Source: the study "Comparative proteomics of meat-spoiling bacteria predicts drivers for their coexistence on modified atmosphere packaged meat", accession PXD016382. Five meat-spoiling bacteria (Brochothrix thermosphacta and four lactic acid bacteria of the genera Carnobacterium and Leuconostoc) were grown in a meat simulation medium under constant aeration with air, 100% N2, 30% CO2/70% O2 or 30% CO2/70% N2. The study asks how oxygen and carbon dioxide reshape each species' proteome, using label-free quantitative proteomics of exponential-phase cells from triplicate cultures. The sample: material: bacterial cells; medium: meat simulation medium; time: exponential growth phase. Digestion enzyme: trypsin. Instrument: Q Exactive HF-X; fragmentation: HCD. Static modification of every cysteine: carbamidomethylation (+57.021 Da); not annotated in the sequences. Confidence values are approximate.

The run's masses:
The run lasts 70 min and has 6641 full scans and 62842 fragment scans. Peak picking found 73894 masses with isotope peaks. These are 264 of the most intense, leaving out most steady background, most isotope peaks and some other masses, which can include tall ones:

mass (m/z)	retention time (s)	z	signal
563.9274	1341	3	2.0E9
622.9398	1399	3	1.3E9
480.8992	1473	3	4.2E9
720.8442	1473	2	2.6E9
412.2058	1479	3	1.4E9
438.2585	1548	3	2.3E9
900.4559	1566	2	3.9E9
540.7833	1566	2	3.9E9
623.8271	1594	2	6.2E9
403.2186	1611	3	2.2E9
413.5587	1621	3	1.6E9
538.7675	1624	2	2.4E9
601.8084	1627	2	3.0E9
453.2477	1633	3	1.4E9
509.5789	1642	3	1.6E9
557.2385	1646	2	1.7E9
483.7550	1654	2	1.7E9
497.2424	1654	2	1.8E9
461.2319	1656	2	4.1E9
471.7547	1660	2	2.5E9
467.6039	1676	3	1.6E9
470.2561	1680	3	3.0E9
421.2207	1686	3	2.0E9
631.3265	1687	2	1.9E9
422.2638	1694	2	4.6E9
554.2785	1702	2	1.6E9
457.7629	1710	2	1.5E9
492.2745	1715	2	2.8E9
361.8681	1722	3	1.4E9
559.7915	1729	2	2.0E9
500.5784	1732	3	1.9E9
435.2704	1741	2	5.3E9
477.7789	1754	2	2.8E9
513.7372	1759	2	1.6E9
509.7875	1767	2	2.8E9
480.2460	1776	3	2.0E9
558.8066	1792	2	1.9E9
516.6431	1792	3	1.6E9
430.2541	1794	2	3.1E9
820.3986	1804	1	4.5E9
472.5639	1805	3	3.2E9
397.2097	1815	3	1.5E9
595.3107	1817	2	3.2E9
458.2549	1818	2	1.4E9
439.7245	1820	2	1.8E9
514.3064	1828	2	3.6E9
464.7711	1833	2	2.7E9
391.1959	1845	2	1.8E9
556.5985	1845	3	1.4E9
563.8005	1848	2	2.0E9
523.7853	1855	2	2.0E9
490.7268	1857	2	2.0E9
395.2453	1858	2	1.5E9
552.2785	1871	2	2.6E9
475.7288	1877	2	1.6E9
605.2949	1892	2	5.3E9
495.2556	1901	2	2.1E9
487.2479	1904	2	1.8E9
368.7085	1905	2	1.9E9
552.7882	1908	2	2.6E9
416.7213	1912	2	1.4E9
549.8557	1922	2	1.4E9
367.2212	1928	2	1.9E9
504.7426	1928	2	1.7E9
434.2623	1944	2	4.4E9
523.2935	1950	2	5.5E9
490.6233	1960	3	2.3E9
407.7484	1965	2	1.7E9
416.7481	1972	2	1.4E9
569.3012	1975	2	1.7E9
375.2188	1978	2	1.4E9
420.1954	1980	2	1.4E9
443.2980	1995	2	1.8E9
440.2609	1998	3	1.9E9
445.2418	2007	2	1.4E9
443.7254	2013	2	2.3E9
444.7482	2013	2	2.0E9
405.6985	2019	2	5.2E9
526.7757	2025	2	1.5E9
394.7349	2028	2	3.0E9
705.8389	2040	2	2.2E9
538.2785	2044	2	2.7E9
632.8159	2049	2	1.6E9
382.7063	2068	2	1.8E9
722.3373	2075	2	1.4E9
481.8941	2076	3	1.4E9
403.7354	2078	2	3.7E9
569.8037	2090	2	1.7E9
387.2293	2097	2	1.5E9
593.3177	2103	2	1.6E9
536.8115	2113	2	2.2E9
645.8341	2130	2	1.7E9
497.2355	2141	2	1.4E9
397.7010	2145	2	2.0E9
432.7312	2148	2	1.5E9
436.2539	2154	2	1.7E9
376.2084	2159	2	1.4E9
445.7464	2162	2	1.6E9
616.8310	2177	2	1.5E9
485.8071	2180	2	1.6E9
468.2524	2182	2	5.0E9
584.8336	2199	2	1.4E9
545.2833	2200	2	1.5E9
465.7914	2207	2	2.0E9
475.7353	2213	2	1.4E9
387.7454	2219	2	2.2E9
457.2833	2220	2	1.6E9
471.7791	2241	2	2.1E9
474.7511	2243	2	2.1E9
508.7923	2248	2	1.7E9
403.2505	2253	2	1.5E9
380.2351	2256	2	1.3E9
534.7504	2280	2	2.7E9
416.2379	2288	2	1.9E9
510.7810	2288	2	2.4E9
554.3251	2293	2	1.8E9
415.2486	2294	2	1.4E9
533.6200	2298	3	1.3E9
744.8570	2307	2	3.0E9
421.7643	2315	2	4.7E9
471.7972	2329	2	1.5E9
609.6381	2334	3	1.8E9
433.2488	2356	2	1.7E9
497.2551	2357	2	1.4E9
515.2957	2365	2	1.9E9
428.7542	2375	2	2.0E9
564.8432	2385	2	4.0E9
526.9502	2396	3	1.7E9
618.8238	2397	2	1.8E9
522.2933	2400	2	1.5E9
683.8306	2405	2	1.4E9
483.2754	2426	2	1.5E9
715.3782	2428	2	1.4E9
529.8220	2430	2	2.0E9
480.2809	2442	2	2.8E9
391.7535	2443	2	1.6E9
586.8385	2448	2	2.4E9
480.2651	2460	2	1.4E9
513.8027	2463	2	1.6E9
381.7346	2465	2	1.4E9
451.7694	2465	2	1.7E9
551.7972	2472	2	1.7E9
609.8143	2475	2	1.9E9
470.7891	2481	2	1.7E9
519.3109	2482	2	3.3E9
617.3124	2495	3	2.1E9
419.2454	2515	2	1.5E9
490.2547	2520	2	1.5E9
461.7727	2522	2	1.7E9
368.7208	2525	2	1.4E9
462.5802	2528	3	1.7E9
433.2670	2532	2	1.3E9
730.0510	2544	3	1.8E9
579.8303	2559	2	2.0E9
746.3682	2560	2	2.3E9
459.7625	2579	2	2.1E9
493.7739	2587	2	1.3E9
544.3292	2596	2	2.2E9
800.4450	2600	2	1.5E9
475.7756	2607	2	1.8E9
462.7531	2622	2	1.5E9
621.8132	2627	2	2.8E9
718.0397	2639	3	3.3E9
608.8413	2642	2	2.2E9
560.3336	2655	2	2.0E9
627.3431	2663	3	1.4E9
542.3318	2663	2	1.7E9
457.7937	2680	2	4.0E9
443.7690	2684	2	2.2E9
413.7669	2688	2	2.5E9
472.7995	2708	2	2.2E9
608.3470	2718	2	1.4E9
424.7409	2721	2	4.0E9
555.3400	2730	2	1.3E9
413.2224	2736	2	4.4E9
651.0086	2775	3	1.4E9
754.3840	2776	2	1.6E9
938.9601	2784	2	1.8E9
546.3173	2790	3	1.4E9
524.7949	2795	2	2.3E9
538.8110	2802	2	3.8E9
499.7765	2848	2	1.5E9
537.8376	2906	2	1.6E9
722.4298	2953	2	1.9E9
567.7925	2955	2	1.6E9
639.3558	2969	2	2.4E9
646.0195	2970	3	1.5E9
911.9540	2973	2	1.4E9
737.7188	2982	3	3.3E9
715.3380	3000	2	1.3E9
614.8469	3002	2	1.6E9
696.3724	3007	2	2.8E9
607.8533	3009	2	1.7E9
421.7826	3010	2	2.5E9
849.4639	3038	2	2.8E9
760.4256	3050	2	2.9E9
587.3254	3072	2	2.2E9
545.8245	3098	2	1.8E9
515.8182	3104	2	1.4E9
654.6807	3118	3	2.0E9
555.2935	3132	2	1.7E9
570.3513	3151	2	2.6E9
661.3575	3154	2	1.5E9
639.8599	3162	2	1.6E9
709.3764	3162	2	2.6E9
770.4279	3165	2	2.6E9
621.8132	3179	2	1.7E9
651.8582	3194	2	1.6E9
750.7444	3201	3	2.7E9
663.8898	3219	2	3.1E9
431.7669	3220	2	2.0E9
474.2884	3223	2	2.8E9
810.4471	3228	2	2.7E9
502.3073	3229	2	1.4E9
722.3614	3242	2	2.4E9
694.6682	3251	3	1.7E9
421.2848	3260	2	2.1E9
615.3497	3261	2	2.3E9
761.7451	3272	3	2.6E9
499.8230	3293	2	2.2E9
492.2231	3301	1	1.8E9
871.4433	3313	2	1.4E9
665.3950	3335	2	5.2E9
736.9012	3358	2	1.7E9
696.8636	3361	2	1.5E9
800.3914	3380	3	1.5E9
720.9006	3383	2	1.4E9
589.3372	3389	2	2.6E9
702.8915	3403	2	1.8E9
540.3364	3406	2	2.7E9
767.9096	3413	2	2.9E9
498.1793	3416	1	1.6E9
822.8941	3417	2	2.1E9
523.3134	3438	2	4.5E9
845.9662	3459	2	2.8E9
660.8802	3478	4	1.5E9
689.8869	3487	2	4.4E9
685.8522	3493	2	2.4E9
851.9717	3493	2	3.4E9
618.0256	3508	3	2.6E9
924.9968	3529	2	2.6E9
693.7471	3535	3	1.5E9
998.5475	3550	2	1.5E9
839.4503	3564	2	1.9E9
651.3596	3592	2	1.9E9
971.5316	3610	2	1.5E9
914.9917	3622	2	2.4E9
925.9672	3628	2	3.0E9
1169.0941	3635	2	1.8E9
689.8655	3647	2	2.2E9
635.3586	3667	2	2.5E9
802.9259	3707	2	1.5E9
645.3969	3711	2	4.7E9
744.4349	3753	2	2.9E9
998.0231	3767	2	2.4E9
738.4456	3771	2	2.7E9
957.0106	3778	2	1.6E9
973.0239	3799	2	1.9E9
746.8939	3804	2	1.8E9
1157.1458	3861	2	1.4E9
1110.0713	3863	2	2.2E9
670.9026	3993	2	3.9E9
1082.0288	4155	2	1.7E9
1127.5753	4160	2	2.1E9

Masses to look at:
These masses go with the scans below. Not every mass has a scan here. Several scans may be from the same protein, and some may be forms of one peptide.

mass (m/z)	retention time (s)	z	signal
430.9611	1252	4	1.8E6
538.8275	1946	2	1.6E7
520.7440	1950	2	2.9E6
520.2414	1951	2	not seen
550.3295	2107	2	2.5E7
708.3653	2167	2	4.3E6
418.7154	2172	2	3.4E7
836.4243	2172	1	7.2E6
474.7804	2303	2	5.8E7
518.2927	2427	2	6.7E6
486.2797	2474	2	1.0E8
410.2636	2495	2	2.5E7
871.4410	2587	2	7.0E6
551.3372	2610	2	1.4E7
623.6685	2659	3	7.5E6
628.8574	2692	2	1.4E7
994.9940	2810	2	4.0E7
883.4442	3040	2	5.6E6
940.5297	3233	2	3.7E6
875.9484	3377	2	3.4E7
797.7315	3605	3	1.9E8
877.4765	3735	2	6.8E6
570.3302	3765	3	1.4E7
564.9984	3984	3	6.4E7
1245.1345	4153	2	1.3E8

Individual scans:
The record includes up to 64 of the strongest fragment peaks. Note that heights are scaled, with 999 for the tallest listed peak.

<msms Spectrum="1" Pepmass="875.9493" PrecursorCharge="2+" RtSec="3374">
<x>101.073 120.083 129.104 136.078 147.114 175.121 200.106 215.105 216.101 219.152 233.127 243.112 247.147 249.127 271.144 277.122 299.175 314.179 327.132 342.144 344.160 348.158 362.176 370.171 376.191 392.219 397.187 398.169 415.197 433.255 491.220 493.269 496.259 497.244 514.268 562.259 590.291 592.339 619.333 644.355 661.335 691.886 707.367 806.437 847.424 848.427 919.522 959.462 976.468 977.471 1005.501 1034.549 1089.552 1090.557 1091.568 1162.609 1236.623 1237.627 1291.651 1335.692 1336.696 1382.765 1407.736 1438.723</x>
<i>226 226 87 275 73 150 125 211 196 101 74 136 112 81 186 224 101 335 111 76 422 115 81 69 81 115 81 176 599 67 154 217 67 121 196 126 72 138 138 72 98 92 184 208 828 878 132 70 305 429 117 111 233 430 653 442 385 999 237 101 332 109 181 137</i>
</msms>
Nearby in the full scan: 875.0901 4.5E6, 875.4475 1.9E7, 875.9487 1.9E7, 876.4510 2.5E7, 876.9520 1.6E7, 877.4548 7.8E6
Sequence: TNQAVFLEPMPAFER at M+1
ID confidence: 0.99
Alternatives: none
From: RNA-binding protein KhpB (jag, A0AAW9K8E4)
Ion assignments:
101.073 imm(Q)
120.083 imm(F)
175.121 y1
216.101 b2
299.175 QAV internal
327.132 b3-NH3
344.160 b3
348.158 AFE internal
397.187 b4-H2O
398.169 b4-NH3
415.197 b4
496.259 b5-H2O
497.244 b5-NH3
514.268 b5
619.333 y5
661.335 b6
847.424 y7
848.427 y7+i
976.468 y8
977.471 y8+i
1089.552 y9
1090.557 y9+i
1236.623 y10
1237.627 y10+i
1335.692 y11
1336.696 y11+i

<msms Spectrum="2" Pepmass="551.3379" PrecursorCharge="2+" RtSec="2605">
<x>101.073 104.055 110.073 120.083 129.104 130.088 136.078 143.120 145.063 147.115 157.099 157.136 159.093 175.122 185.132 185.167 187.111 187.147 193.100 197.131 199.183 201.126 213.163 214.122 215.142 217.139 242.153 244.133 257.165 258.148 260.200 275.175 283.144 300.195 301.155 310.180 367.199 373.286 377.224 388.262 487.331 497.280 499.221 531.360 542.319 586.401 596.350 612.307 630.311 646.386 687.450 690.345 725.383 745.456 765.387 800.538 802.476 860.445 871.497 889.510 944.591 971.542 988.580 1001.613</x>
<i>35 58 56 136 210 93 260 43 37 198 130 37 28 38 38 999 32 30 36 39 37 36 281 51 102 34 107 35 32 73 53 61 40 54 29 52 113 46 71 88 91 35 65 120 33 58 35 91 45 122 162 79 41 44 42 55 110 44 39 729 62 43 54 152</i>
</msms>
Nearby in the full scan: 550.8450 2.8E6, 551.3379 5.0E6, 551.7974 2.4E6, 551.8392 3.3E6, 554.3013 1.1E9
Sequence: LVSGVDGTIIK
ID confidence: 0.99
Alternatives: none
From: Two-component system regulatory protein YycI (yycI, A0AAW9K238)
Ion assignments:
129.104 y1-H2O
130.088 y1-NH3
145.063 SG internal
147.115 y1
157.099 GV internal
185.167 a2
187.111 VS internal
187.147 TI-CO internal
197.131 TI-H2O internal
213.163 b2
215.142 TI internal
244.133 VSG internal
260.200 y2
300.195 b3
373.286 y3
531.360 y5
646.386 y6
745.456 y7
802.476 y8
871.497 y9-H2O
889.510 y9
988.580 y10

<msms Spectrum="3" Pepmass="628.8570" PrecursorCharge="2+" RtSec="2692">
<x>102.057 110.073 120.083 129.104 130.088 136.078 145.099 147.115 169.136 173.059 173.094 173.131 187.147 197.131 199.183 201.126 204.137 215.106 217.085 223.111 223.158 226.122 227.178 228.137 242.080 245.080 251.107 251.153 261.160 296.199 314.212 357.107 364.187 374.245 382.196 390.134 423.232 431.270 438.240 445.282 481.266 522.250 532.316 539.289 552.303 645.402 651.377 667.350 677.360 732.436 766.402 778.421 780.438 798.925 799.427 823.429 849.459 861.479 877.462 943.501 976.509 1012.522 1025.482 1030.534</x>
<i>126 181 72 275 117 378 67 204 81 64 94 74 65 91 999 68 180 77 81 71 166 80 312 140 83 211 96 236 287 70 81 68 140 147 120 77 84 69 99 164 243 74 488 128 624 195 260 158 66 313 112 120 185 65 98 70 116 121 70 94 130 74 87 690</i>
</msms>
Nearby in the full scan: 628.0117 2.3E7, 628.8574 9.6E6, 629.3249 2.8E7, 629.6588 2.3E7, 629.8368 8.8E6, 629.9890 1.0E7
Sequence: IISYIQTYAGK
ID confidence: 0.99
Alternatives: none
From: Two-component system regulatory protein YycI (yycI, A0AAW9K238)
Ion assignments:
129.104 y1-H2O
130.088 y1-NH3
136.078 imm(Y)
147.115 y1
199.183 a2
204.137 y2
227.178 b2
296.199 b3-H2O
314.212 b3
438.240 y4
539.289 y5
667.350 y6
780.438 y7
943.501 y8
1012.522 y9-H2O
1030.534 y9

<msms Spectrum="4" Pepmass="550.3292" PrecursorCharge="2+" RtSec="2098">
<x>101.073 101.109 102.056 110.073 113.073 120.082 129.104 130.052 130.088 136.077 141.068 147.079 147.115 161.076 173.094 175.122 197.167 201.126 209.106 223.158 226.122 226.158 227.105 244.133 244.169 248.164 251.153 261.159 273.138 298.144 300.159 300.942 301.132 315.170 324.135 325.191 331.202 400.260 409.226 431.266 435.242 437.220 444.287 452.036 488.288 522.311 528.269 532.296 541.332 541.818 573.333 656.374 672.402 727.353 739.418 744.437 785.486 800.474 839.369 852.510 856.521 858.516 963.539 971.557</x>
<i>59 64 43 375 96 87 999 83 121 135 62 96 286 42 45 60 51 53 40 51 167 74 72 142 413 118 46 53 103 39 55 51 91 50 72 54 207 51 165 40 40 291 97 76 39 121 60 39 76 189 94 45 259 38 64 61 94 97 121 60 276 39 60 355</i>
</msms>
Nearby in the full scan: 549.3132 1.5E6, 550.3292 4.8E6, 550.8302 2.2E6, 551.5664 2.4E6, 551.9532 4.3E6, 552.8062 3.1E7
Sequence: KDAIVEISPK
ID confidence: 0.99
Alternatives: none
From: RNA-binding protein KhpB (jag, A0AAW9K8E4)
Ion assignments:
101.109 a1
102.056 imm(E)
129.104 y1-H2O
130.088 y1-NH3
147.115 y1
226.122 b2-H2O
226.158 y2-H2O
227.105 b2-NH3
244.133 b2
244.169 y2
298.144 b3-NH3
300.159 DAI internal
315.170 b3
331.202 y3
444.287 y4
541.818 parent-NH3^2
573.333 y5
656.374 b6
672.402 y6
785.486 y7
856.521 y8
971.557 y9

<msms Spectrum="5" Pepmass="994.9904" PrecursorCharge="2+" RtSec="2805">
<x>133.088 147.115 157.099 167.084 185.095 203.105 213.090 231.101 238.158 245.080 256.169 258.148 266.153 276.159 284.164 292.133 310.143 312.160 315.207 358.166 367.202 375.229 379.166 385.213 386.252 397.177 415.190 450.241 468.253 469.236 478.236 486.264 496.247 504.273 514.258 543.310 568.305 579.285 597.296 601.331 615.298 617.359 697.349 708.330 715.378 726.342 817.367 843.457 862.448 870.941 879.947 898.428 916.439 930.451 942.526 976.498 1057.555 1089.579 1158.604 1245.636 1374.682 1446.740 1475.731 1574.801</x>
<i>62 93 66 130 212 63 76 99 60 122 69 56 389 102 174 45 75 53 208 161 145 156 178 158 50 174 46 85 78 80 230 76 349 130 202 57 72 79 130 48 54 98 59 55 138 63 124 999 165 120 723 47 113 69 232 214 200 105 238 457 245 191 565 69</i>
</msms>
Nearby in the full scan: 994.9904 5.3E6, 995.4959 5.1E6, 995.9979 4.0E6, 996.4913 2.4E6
Sequence: ETPSVTESTDVPELEVEK
ID confidence: 0.99
Alternatives: none
From: RNA-binding protein KhpB (jag, A0AAW9K8E4)
Ion assignments:
147.115 y1
157.099 PS-CO internal
167.084 PS-H2O internal
185.095 PS internal
203.105 a2
213.090 b2-H2O
231.101 b2
258.148 y2-H2O
266.153 PSV-H2O internal
276.159 y2
284.164 PSV internal
310.143 b3-H2O
312.160 DVP internal
358.166 EVE internal
375.229 y3
385.213 TPSV internal
397.177 b4-H2O
415.190 b4
469.236 PELE internal
486.264 y4-H2O
496.247 b5-H2O
504.273 y4
514.258 b5
568.305 PELEV internal
597.296 b6-H2O
617.359 y5
697.349 PELEVE internal
726.342 b7-H2O
843.457 y7
870.941 y16-H2O^2
879.947 y16^2
942.526 y8
1057.555 y9
1158.604 y10
1245.636 y11
1374.682 y12
1475.731 y13
1574.801 y14

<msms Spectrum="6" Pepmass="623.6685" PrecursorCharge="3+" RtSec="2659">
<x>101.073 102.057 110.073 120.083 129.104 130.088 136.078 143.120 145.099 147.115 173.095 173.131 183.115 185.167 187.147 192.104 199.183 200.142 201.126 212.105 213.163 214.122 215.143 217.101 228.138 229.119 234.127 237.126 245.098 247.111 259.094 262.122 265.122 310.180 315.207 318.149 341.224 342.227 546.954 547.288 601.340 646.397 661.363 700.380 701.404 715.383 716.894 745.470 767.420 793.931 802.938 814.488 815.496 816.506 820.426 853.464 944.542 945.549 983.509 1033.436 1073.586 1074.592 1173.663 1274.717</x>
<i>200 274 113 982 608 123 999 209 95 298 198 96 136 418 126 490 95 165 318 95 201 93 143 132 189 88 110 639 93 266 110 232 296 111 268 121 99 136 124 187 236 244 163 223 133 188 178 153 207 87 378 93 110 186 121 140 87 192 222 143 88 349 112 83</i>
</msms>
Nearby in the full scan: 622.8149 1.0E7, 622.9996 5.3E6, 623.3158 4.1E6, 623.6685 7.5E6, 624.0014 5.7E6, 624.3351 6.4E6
Sequence: YTATGTTVEEAVSNGLKK
ID confidence: 0.99
Alternatives: none
From: RNA-binding protein KhpB (jag, A0AAW9K8E4)
Ion assignments:
102.057 imm(E)
129.104 y1-H2O
130.088 y1-NH3
136.078 imm(Y)
147.115 y1
237.126 a2
247.111 b2-H2O
265.122 b2
318.149 b3-H2O
646.397 y6
716.894 y14^2
745.470 y7
767.420 y15^2
793.931 y16-H2O^2
802.938 y16^2
816.506 y8
853.464 y17^2
945.549 y9
1074.592 y10
1173.663 y11
1274.717 y12

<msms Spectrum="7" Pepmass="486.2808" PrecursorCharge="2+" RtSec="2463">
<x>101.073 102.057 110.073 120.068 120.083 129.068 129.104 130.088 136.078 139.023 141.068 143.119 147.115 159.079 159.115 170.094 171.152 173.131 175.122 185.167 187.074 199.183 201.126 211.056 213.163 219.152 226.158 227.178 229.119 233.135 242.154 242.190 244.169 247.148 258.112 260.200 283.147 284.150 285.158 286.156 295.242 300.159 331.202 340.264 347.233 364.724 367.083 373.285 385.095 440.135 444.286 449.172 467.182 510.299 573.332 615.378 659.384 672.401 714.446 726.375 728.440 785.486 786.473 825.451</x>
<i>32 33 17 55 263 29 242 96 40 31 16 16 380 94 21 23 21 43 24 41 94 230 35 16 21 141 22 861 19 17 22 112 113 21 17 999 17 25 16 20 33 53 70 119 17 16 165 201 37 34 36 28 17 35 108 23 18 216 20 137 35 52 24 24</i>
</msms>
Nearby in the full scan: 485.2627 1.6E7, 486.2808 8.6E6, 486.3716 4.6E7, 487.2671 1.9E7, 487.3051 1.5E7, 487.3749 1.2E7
Relative to scan 4, this peptide measures about 128.10 Da lighter. The peaks in common include that scan's y1, y2, y3, y4, y5, y6 and y7. Shifted by that mass: that scan's b3 to 187.074 (b2 here).
Sequence: DAIVEISPK
ID confidence: 0.99
Alternatives: none
From: RNA-binding protein KhpB (jag, A0AAW9K8E4)
Ion assignments:
102.057 imm(E)
129.104 y1-H2O
130.088 y1-NH3
147.115 y1
159.079 a2
187.074 b2
226.158 y2-H2O
244.169 y2
300.159 b3
331.202 y3
444.286 y4
573.332 y5
672.401 y6
785.486 y7
825.451 b8

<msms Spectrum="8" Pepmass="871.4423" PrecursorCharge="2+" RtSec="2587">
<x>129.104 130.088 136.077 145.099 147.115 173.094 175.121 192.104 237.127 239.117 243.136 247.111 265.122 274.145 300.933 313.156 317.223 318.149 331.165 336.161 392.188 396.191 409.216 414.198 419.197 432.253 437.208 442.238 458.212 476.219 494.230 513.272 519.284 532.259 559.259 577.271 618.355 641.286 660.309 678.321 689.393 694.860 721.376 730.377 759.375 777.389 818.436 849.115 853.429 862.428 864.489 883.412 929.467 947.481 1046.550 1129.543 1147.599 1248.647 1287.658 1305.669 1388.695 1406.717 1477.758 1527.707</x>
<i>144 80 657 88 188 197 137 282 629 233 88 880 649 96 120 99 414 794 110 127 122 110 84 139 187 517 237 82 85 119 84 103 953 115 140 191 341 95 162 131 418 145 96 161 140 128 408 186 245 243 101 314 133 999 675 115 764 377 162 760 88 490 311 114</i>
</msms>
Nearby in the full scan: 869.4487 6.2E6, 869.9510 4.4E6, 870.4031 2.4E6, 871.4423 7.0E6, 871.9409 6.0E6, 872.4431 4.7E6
Relative to scan 6, this peptide measures about 127.11 Da lighter. Recurring here: scan 6's b2 and y1. Shifted by that mass: that scan's y6 to 519.284 (y5 here), y7 to 618.355 (y6 here), y8 to 689.393 (y7 here), y9 to 818.436 (y8 here), y10 to 947.481 (y9 here).
Sequence: YTATGTTVEEAVSN[+0.9840]GLK
ID confidence: 0.99
Alternatives: none
From: RNA-binding protein KhpB (jag, A0AAW9K8E4)
Ion assignments:
129.104 y1-H2O
130.088 y1-NH3
136.077 imm(Y)
145.099 TA-CO internal
147.115 y1
173.094 TA internal
237.127 a2
247.111 b2-H2O
265.122 b2
274.145 TAT internal
317.223 y3
318.149 b3-H2O
331.165 TATG internal
336.161 b3
409.216 a4
419.197 b4-H2O
432.253 y4
437.208 b4
476.219 b5-H2O
494.230 b5
519.284 y5
577.271 b6-H2O
618.355 y6
678.321 b7-H2O
689.393 y7
694.860 y14-H2O^2
730.377 y15-H2O^2
777.389 b8-H2O
818.436 y8
862.428 parent-H2O^2
929.467 y9-H2O
947.481 y9
1046.550 y10
1147.599 y11
1248.647 y12
1287.658 y13-H2O
1305.669 y13
1406.717 y14
1477.758 y15

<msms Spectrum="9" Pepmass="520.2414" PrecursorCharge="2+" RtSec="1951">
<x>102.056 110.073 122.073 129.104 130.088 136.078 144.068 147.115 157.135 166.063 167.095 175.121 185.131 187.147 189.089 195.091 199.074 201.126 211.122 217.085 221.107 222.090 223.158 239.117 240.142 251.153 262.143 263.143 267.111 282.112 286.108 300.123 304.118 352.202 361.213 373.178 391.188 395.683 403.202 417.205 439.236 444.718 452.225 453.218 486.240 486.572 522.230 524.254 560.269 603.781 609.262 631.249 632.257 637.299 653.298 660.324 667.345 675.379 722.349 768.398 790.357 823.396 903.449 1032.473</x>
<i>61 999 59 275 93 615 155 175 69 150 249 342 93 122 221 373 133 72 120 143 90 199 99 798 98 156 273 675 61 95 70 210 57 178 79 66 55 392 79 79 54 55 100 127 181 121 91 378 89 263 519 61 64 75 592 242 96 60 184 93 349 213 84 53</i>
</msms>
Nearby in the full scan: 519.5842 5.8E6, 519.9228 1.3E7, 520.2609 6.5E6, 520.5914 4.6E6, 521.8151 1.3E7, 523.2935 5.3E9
Sequence: DTTISMEDK
ID confidence: 0.99
Alternatives: none
From: Two-component system regulatory protein YycI (yycI, A0AAW9K238)
Ion assignments:
102.056 imm(E)
129.104 y1-H2O
130.088 y1-NH3
147.115 y1
189.089 a2
199.074 b2-H2O
217.085 b2
262.143 y2
300.123 b3-H2O
373.178 y3-H2O
391.188 y3
522.230 y4
609.262 y5
722.349 y6
823.396 y7
Likely also present: THLSSELHEAYDR (3+), giving y1 175.121, b2 239.117, b3 352.202, b4 439.236, y3 453.218, y4 524.254, y5 653.298, b7 768.398, y6 790.357, y7 903.449

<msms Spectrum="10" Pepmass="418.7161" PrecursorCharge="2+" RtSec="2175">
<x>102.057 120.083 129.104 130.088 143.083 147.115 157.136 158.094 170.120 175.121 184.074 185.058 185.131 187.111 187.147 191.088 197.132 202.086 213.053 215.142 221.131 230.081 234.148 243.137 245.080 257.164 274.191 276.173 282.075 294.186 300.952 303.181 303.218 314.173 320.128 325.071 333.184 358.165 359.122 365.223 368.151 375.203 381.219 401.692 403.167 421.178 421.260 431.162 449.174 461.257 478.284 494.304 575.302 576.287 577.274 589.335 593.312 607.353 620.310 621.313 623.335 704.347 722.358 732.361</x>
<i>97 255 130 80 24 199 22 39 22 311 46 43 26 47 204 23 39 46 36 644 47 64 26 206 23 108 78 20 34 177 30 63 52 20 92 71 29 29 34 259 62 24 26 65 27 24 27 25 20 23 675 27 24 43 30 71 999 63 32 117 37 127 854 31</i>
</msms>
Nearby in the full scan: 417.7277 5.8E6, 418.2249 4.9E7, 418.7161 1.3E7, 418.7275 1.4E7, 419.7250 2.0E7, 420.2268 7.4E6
Sequence: NDEIAFK
ID confidence: 0.99
Alternatives: none
From: RNA-binding protein KhpB (jag, A0AAW9K8E4)
Ion assignments:
102.057 imm(E)
120.083 imm(F)
129.104 y1-H2O
130.088 y1-NH3
147.115 y1
202.086 a2
213.053 b2-NH3
230.081 b2
276.173 y2-H2O
294.186 y2
314.173 EIA internal
358.165 DEI internal
359.122 b3
365.223 y3
607.353 y5

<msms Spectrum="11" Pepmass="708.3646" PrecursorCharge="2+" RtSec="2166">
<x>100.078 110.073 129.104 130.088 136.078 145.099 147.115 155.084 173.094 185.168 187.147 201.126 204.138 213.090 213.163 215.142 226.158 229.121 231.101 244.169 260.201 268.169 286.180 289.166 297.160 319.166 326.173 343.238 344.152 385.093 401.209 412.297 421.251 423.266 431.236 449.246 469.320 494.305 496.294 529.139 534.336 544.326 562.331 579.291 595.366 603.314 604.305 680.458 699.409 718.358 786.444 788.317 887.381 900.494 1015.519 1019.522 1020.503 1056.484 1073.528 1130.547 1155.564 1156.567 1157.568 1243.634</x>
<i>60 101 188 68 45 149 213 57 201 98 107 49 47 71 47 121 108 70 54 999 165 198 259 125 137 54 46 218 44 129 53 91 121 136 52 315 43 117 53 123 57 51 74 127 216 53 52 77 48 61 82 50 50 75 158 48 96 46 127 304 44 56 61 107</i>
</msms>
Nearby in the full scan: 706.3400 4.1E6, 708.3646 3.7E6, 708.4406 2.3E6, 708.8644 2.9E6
Sequence: ATLDDNSEQVVPK
ID confidence: 0.99
Alternatives: none
From: 3D domain-containing protein (RAK27_01170, A0AAW9JP64)
Ion assignments:
129.104 y1-H2O
130.088 y1-NH3
145.099 a2
147.115 y1
155.084 b2-H2O
173.094 b2
187.147 TL-CO internal
201.126 LD-CO internal
215.142 TL internal
226.158 y2-H2O
229.121 LD internal
244.169 y2
268.169 b3-H2O
286.180 b3
343.238 y3
344.152 LDD internal
401.209 b4
699.409 y6
786.444 y7
900.494 y8
1015.519 y9
1130.547 y10
1243.634 y11

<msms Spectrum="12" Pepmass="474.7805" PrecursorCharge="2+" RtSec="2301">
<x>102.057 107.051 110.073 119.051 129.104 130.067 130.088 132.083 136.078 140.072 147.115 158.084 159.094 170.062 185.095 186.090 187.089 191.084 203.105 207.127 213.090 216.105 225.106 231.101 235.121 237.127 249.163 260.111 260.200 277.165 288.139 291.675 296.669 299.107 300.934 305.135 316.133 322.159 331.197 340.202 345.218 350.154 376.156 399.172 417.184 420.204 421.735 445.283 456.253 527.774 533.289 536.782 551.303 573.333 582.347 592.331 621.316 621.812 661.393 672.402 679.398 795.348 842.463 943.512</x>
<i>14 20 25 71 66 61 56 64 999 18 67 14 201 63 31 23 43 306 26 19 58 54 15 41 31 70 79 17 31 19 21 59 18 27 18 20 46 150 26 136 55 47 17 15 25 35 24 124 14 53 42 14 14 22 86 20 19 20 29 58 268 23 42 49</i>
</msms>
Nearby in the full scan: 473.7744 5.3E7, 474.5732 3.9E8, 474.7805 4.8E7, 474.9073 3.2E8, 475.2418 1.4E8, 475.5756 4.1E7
Sequence: YLVVEPTK
ID confidence: 0.90
Alternatives: none
From: RNA-binding protein KhpB (jag, A0AAW9K8E4)
Ion assignments:
129.104 y1-H2O
130.088 y1-NH3
136.078 imm(Y)
147.115 y1
249.163 a2
345.218 y3
456.253 y4-H2O
573.333 y5
672.402 y6

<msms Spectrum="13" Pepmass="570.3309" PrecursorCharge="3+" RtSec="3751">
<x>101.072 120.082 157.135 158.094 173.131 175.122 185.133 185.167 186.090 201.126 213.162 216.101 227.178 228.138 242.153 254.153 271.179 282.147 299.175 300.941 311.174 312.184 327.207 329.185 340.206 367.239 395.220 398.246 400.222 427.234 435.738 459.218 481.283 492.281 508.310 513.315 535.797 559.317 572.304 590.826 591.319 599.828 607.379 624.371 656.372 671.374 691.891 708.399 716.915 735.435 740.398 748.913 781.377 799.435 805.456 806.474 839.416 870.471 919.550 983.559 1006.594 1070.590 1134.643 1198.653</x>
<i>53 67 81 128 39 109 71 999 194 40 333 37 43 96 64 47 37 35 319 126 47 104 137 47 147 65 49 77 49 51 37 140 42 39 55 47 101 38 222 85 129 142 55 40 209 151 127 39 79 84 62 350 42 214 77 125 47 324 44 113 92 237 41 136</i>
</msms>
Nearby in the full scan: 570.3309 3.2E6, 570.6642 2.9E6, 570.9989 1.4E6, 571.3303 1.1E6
Sequence: VLNALQSLAQVLM[+15.9949]HR
ID confidence: 0.99
Alternatives: none
From: RNA-binding protein KhpB (jag, A0AAW9K8E4)
Ion assignments:
101.072 imm(Q)
158.094 y1-NH3
173.131 SL-CO internal
175.122 y1
185.167 a2
186.090 NA internal
201.126 SL internal
213.162 b2
216.101 QS internal
228.138 LN internal
242.153 LQ internal
299.175 LNA internal
311.174 LQS-H2O internal
312.184 y2
327.207 b3
329.185 LQS internal
395.220 y3-CH4SO
398.246 b4
400.222 y6^2
427.234 NALQ internal
435.738 y7^2
459.218 y3
492.281 y8^2
535.797 y9^2
572.304 y4
590.826 y10-H2O^2
591.319 y10-NH3^2
599.828 y10^2
607.379 y5-CH4SO
624.371 y11-CH4SO^2
656.372 y11^2
671.374 y5
691.891 y12^2
716.915 y13-CH4SO^2
735.435 y6-CH4SO
740.398 y13-NH3^2
748.913 y13^2
799.435 y6
805.456 y14^2
806.474 y7-CH4SO
870.471 y7
983.559 y8
1006.594 y9-CH4SO
1070.590 y9
1198.653 y10

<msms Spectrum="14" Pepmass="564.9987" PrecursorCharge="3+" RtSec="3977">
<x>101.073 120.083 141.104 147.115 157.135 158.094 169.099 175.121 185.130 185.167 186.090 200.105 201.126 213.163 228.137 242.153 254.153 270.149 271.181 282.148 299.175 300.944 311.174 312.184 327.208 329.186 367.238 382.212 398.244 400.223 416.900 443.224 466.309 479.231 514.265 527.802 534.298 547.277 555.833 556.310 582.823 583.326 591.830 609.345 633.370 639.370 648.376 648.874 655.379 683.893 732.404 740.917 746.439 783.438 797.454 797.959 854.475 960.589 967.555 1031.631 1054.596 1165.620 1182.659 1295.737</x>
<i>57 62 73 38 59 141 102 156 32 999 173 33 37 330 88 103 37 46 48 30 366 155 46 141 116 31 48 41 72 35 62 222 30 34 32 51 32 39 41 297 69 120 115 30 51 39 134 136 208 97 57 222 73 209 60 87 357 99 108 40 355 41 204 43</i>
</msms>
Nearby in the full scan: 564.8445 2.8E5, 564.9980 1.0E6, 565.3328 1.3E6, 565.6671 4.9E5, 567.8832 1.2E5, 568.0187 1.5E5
Compared with scan 13, this peptide measures about 16.00 Da lighter. Recurring here: scan 13's b2, b3, b4, y1 and y2. Shifted by that mass: scan 13's y3 to 443.224, y4 to 556.310, y5 to 655.379, y6 to 783.438, y7 to 854.475.
Sequence: VLNALQSLAQVLMHR
ID confidence: 0.99
Alternatives: none
From: RNA-binding protein KhpB (jag, A0AAW9K8E4)
Ion assignments:
101.073 imm(Q)
157.135 AL-CO internal
158.094 y1-NH3
175.121 y1
185.130 AL internal
185.167 a2
186.090 NA internal
200.105 AQ internal
201.126 SL internal
213.163 b2
228.137 LN internal
242.153 LQ internal
270.149 y4-NH3^2
299.175 LNA internal
311.174 LQS-H2O internal
312.184 y2
327.208 b3
329.186 LQS internal
398.244 b4
400.223 ALQS internal
443.224 y3
527.802 y9^2
556.310 y4
582.823 y10-H2O^2
591.830 y10^2
639.370 y11-H2O^2
648.376 y11^2
648.874 y11^2+i
655.379 y5
683.893 y12^2
732.404 y13-NH3^2
740.917 y13^2
783.438 y6
797.454 y14^2
797.959 y14^2+i
854.475 y7
967.555 y8
1054.596 y9
1165.620 y10-NH3
1182.659 y10
1295.737 y11

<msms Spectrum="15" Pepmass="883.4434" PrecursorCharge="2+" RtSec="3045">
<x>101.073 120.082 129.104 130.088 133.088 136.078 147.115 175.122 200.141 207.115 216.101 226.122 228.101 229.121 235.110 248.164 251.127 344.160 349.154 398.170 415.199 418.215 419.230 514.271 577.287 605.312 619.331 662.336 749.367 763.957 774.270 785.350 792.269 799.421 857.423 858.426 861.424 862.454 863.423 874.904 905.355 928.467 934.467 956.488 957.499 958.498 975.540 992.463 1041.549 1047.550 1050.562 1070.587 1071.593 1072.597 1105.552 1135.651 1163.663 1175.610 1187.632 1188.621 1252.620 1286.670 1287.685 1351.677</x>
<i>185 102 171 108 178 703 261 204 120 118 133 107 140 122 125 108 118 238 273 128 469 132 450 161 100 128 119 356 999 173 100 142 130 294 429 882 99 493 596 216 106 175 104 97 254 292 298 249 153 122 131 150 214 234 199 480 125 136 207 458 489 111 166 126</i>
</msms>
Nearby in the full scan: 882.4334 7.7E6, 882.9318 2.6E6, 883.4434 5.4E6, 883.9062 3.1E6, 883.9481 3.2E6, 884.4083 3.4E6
Sequence: TNQAVFLEPM[+15.9949]PAFER
ID confidence: 0.99
Alternatives: none
From: RNA-binding protein KhpB (jag, A0AAW9K8E4)
Ion assignments:
101.073 imm(Q)
120.082 imm(F)
175.122 y1
216.101 b2
344.160 b3
398.170 b4-NH3
415.199 b4
514.271 b5
619.331 y5
799.421 y7-CH4SO
863.423 y7
928.467 y8-CH4SO
992.463 y8
1041.549 y9-CH4SO
1105.552 y9
1188.621 y10-CH4SO
1252.620 y10
1287.685 y11-CH4SO
1351.677 y11

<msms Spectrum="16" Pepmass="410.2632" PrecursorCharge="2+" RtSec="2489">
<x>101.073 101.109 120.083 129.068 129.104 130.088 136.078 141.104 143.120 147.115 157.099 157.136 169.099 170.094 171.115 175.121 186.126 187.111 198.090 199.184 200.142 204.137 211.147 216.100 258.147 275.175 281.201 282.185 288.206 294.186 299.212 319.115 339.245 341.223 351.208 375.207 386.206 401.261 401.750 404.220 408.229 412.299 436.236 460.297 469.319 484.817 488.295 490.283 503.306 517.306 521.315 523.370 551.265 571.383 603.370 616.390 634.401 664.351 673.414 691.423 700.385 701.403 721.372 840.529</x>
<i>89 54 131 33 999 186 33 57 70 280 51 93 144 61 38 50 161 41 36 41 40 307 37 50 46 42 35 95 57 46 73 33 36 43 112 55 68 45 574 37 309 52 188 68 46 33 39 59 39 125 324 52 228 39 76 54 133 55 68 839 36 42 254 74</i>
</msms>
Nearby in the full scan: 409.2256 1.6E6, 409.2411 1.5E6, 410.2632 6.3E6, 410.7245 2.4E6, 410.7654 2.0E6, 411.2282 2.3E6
Sequence: KGILGFGK
ID confidence: 0.99
Alternatives: none
From: RNA-binding protein KhpB (jag, A0AAW9K8E4)
Ion assignments:
101.109 a1
120.083 imm(F)
129.104 y1-H2O
130.088 y1-NH3
143.120 GI-CO internal
147.115 y1
169.099 b2-NH3
171.115 GI internal
186.126 b2
187.111 y2-NH3
204.137 y2
281.201 b3-H2O
282.185 b3-NH3
299.212 b3
341.223 GILG internal
351.208 y3
375.207 LGFG internal
401.261 parent-H2O^2
401.750 parent-NH3^2
408.229 y4
412.299 b4
469.319 b5
521.315 y5
616.390 b6
634.401 y6
673.414 b7
691.423 y7

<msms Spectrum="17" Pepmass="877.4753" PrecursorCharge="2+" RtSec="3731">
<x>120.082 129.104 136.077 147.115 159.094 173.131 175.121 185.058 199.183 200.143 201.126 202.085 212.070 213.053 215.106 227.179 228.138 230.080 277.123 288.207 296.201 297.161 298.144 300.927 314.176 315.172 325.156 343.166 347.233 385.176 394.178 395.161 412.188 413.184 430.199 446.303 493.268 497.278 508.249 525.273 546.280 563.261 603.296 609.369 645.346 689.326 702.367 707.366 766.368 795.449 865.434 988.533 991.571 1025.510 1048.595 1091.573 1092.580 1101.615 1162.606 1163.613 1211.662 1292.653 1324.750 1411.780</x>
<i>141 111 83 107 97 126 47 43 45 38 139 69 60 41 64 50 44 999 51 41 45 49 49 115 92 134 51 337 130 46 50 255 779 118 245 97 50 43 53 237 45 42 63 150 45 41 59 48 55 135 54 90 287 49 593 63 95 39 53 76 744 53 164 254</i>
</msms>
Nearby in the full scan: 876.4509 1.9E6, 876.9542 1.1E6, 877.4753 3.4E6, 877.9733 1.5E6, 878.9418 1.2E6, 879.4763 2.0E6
Sequence: DNLSIYGPVWYVSLK
ID confidence: 0.99
Alternatives: none
From: Two-component system regulatory protein YycI (yycI, A0AAW9K238)
Ion assignments:
129.104 y1-H2O
136.077 imm(Y)
147.115 y1
159.094 imm(W)
173.131 LS-CO internal
200.143 NL-CO internal
201.126 LS internal
202.085 a2
212.070 b2-H2O
213.053 b2-NH3
228.138 NL internal
230.080 b2
315.172 a3
325.156 b3-H2O
343.166 b3
347.233 y3
412.188 b4-H2O
430.199 b4
446.303 y4
525.273 b5-H2O
546.280 PVWY internal
609.369 y5
645.346 PVWYV internal
689.326 b6-NH3
795.449 y6
991.571 y8
1048.595 y9
1211.662 y10
1324.750 y11
1411.780 y12
Likely also present: VDVFEAGDIVDVTGTSK (2+), giving b2 215.106, b3 314.176, y5 493.268, y7 707.366, y11 1091.573, y12 1162.606

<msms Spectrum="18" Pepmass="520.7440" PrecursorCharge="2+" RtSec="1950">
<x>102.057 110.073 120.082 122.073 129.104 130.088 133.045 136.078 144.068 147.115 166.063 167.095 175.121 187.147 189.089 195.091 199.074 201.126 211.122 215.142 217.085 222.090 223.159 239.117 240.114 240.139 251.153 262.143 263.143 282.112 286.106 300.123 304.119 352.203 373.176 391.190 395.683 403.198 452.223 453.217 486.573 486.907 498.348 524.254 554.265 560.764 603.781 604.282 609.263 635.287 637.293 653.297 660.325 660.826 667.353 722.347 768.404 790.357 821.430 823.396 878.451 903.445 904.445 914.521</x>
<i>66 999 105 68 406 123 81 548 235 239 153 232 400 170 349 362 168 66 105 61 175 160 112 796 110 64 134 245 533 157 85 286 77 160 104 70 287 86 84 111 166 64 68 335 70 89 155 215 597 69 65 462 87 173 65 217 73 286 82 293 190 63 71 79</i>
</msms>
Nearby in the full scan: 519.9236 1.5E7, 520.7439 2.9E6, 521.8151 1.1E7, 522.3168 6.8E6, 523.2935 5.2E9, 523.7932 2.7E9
Sequence: DTTISMEDK at M+1
ID confidence: 0.99
Alternatives: none
From: Two-component system regulatory protein YycI (yycI, A0AAW9K238)
Ion assignments:
102.057 imm(E)
129.104 y1-H2O
130.088 y1-NH3
147.115 y1
189.089 a2
199.074 b2-H2O
217.085 b2
262.143 y2
300.123 b3-H2O
373.176 y3-H2O
391.190 y3
403.198 y7-H2O^2
609.263 y5
722.347 y6
823.396 y7

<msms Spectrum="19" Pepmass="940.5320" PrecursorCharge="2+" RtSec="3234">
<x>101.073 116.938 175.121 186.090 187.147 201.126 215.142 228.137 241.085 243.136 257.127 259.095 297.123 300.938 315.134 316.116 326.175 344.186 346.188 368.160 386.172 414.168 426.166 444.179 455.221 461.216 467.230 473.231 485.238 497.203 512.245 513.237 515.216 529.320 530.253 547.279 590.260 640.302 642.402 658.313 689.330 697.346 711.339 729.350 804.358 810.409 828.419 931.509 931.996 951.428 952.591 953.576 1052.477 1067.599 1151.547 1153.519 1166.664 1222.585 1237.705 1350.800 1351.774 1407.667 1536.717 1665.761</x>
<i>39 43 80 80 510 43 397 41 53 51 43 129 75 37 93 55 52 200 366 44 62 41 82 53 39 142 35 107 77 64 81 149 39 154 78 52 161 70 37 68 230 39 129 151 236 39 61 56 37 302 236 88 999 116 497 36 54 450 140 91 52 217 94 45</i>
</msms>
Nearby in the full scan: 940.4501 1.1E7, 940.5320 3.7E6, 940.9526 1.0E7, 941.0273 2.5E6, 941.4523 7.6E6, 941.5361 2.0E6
Sequence: QTSNVIAVDPNVIPLGSR
ID confidence: 0.90
Alternatives: none
From: 3D domain-containing protein (RAK27_01170, A0AAW9JP64)
Ion assignments:
101.073 a1
175.121 y1
414.168 b4-NH3
513.237 b5-NH3
529.320 y5
642.402 y6
1067.599 y10
1166.664 y11
1237.705 y12
1350.800 y13
Likely also present: TLEEGQAVTFDVEDGNR (2+), giving b2 215.142, b3 344.186, y3 346.188, y4 461.216, b4 473.231, b5 530.253, y5 590.260, b6 658.313, y6 689.330, b7 729.350, y7 804.358, b8 828.419, y8 951.428, y9 1052.477, y10 1151.547, y11 1222.585, y13 1407.667, y14 1536.717, y15 1665.761

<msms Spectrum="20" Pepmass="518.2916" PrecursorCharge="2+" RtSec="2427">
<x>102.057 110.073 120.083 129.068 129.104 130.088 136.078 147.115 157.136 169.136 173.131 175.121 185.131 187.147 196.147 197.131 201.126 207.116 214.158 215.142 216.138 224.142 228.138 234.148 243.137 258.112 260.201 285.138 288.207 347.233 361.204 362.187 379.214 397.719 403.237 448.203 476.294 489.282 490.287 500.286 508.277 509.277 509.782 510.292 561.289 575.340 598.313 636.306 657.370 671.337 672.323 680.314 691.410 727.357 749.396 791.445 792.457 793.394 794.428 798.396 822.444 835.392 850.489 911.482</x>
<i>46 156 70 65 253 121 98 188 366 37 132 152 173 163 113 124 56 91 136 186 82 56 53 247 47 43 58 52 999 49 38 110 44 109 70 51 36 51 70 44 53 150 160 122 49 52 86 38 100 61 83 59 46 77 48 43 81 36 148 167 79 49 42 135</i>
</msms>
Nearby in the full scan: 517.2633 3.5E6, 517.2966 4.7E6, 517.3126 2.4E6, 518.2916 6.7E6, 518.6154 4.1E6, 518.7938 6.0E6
Sequence: QIHFYISK
ID confidence: 0.85
Alternatives: QIHFYLSK (0.15)
The I/L forms fit the peaks equally well.
From: RNA-binding protein KhpB (jag, A0AAW9K8E4)
Ion assignments (top candidate):
110.073 imm(H)
120.083 imm(F)
129.104 y1-H2O
130.088 y1-NH3
136.078 imm(Y)
147.115 y1
214.158 a2
216.138 y2-H2O
224.142 b2-H2O
234.148 y2
347.233 y3
361.204 b3-H2O
362.187 b3-NH3
379.214 b3
397.719 y6^2
448.203 HFY internal
508.277 b4-H2O
509.782 parent-NH3^2
561.289 IHFY internal
657.370 y5
671.337 b5-H2O
672.323 b5-NH3
794.428 y6

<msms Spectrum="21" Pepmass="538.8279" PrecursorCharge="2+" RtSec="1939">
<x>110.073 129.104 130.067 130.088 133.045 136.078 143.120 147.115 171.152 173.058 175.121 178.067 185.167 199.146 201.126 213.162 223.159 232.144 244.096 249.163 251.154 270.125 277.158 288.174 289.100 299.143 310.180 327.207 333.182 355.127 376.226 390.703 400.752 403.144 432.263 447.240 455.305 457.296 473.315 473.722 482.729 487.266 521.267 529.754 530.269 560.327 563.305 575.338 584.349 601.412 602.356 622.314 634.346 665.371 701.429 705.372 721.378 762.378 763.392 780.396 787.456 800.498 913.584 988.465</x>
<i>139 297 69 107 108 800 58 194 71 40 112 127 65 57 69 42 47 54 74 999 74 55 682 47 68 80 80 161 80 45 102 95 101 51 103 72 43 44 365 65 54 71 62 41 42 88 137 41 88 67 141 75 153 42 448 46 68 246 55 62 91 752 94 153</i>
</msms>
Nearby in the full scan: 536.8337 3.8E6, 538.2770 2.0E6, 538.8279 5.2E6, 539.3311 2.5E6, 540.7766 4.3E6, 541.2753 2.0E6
Relative to scan 12, the neutral mass is about 128.09 Da heavier. Shared peaks include scan 12's y1. Moved by the same mass: that scan's y3 to 473.315 (y4 here), y5 to 701.429 (y6 here), y6 to 800.498 (y7 here).
Sequence: YLVVEPTKK
ID confidence: 0.99
Alternatives: none
From: RNA-binding protein KhpB (jag, A0AAW9K8E4)
Ion assignments:
129.104 y1-H2O
130.088 y1-NH3
136.078 imm(Y)
147.115 y1
171.152 VV-CO internal
185.167 LV-CO internal
199.146 VV internal
213.162 LV internal
249.163 a2
277.158 b2
327.207 PTK internal
376.226 b3
400.752 y7^2
455.305 y4-H2O
457.296 y8^2
473.315 y4
584.349 y5-H2O
602.356 y5
701.429 y6
800.498 y7
913.584 y8

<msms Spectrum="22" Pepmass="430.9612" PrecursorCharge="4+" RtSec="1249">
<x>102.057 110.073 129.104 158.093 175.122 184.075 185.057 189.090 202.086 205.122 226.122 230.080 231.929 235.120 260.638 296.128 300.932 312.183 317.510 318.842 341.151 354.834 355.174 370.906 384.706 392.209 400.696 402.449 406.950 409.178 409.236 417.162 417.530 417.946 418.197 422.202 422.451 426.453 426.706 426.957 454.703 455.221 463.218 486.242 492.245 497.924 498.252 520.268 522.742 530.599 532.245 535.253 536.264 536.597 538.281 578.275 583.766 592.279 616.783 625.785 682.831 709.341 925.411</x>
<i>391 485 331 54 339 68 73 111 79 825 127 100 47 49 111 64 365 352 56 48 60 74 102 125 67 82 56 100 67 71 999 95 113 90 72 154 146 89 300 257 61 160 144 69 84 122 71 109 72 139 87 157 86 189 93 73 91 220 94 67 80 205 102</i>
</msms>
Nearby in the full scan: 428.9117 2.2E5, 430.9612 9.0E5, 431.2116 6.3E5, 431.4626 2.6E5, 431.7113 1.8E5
Sequence: NDKLSTHSEGNEPHR
ID confidence: 0.99
Alternatives: none
From: RNA-binding protein KhpB (jag, A0AAW9K8E4)
Ion assignments:
102.057 imm(E)
110.073 imm(H)
158.093 y1-NH3
175.122 y1
189.090 ST internal
202.086 a2
205.122 y3^2
230.080 b2
235.120 PH internal
260.638 y4-H2O^2
312.183 y2
341.151 b3-NH3
354.834 y9^3
355.174 y6^2
392.209 y3-NH3
402.449 y14^4
409.236 y3
417.530 y11^3
426.453 parent-H2O^4
426.706 parent-NH3^4
426.957 parent-NH3^4+i
454.703 y8-NH3^2
455.221 y12^3
463.218 y8^2
497.924 y13^3
520.268 y4-H2O
522.742 y9-H2O^2
535.253 b10^2
536.264 y14^3
538.281 y4
583.766 b11-NH3^2
592.279 b11^2
616.783 y11-H2O^2
625.785 y11^2
709.341 y6
925.411 y8

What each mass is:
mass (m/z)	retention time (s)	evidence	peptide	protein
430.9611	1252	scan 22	NDKLSTHSEGNEPHR	jag
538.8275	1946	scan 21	YLVVEPTKK	jag
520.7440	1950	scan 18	DTTISMEDK at M+1	yycI
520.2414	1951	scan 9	DTTISMEDK	yycI
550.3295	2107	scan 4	KDAIVEISPK	jag
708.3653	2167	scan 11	ATLDDNSEQVVPK	3D domain-containing protein (A0AAW9JP64)
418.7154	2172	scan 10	NDEIAFK	jag
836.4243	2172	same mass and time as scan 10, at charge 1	NDEIAFK	jag
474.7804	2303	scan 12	YLVVEPTK	jag
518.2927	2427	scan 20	QIHFYISK	jag
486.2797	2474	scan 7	DAIVEISPK	jag
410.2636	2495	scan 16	KGILGFGK	jag
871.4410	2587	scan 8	YTATGTTVEEAVSN[+0.9840]GLK	jag
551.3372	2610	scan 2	LVSGVDGTIIK	yycI
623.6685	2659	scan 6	YTATGTTVEEAVSNGLKK	jag
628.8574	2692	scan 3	IISYIQTYAGK	yycI
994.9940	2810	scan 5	ETPSVTESTDVPELEVEK	jag
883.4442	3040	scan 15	TNQAVFLEPM[+15.9949]PAFER	jag
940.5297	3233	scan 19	QTSNVIAVDPNVIPLGSR	3D domain-containing protein (A0AAW9JP64)
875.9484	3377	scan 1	TNQAVFLEPMPAFER at M+1	jag
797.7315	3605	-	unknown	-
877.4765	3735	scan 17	DNLSIYGPVWYVSLK	yycI
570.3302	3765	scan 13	VLNALQSLAQVLM[+15.9949]HR	jag
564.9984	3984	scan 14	VLNALQSLAQVLMHR	jag
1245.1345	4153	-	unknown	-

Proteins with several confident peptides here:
- Scans 1, 4, 5, 6, 7, 8, 10, 12, 13, 14, 15, 16, 20, 21 and 22: 13 peptides of RNA-binding protein KhpB (jag, A0AAW9K8E4). These scans cover residues 4-21, 39-56, 60-77, 92-98, 145-159, 196-210 and 212-243 of its 245 residues.
- Scans 2, 3, 9, 17 and 18: 4 peptides of Two-component system regulatory protein YycI (yycI, A0AAW9K238). These scans cover residues 88-96, 182-192, 241-255 and 264-274 of its 300 residues.
- Scans 11 and 19: 2 peptides of 3D domain-containing protein (RAK27_01170, A0AAW9JP64). These scans cover residues 27-39 and 234-251 of its 298 residues.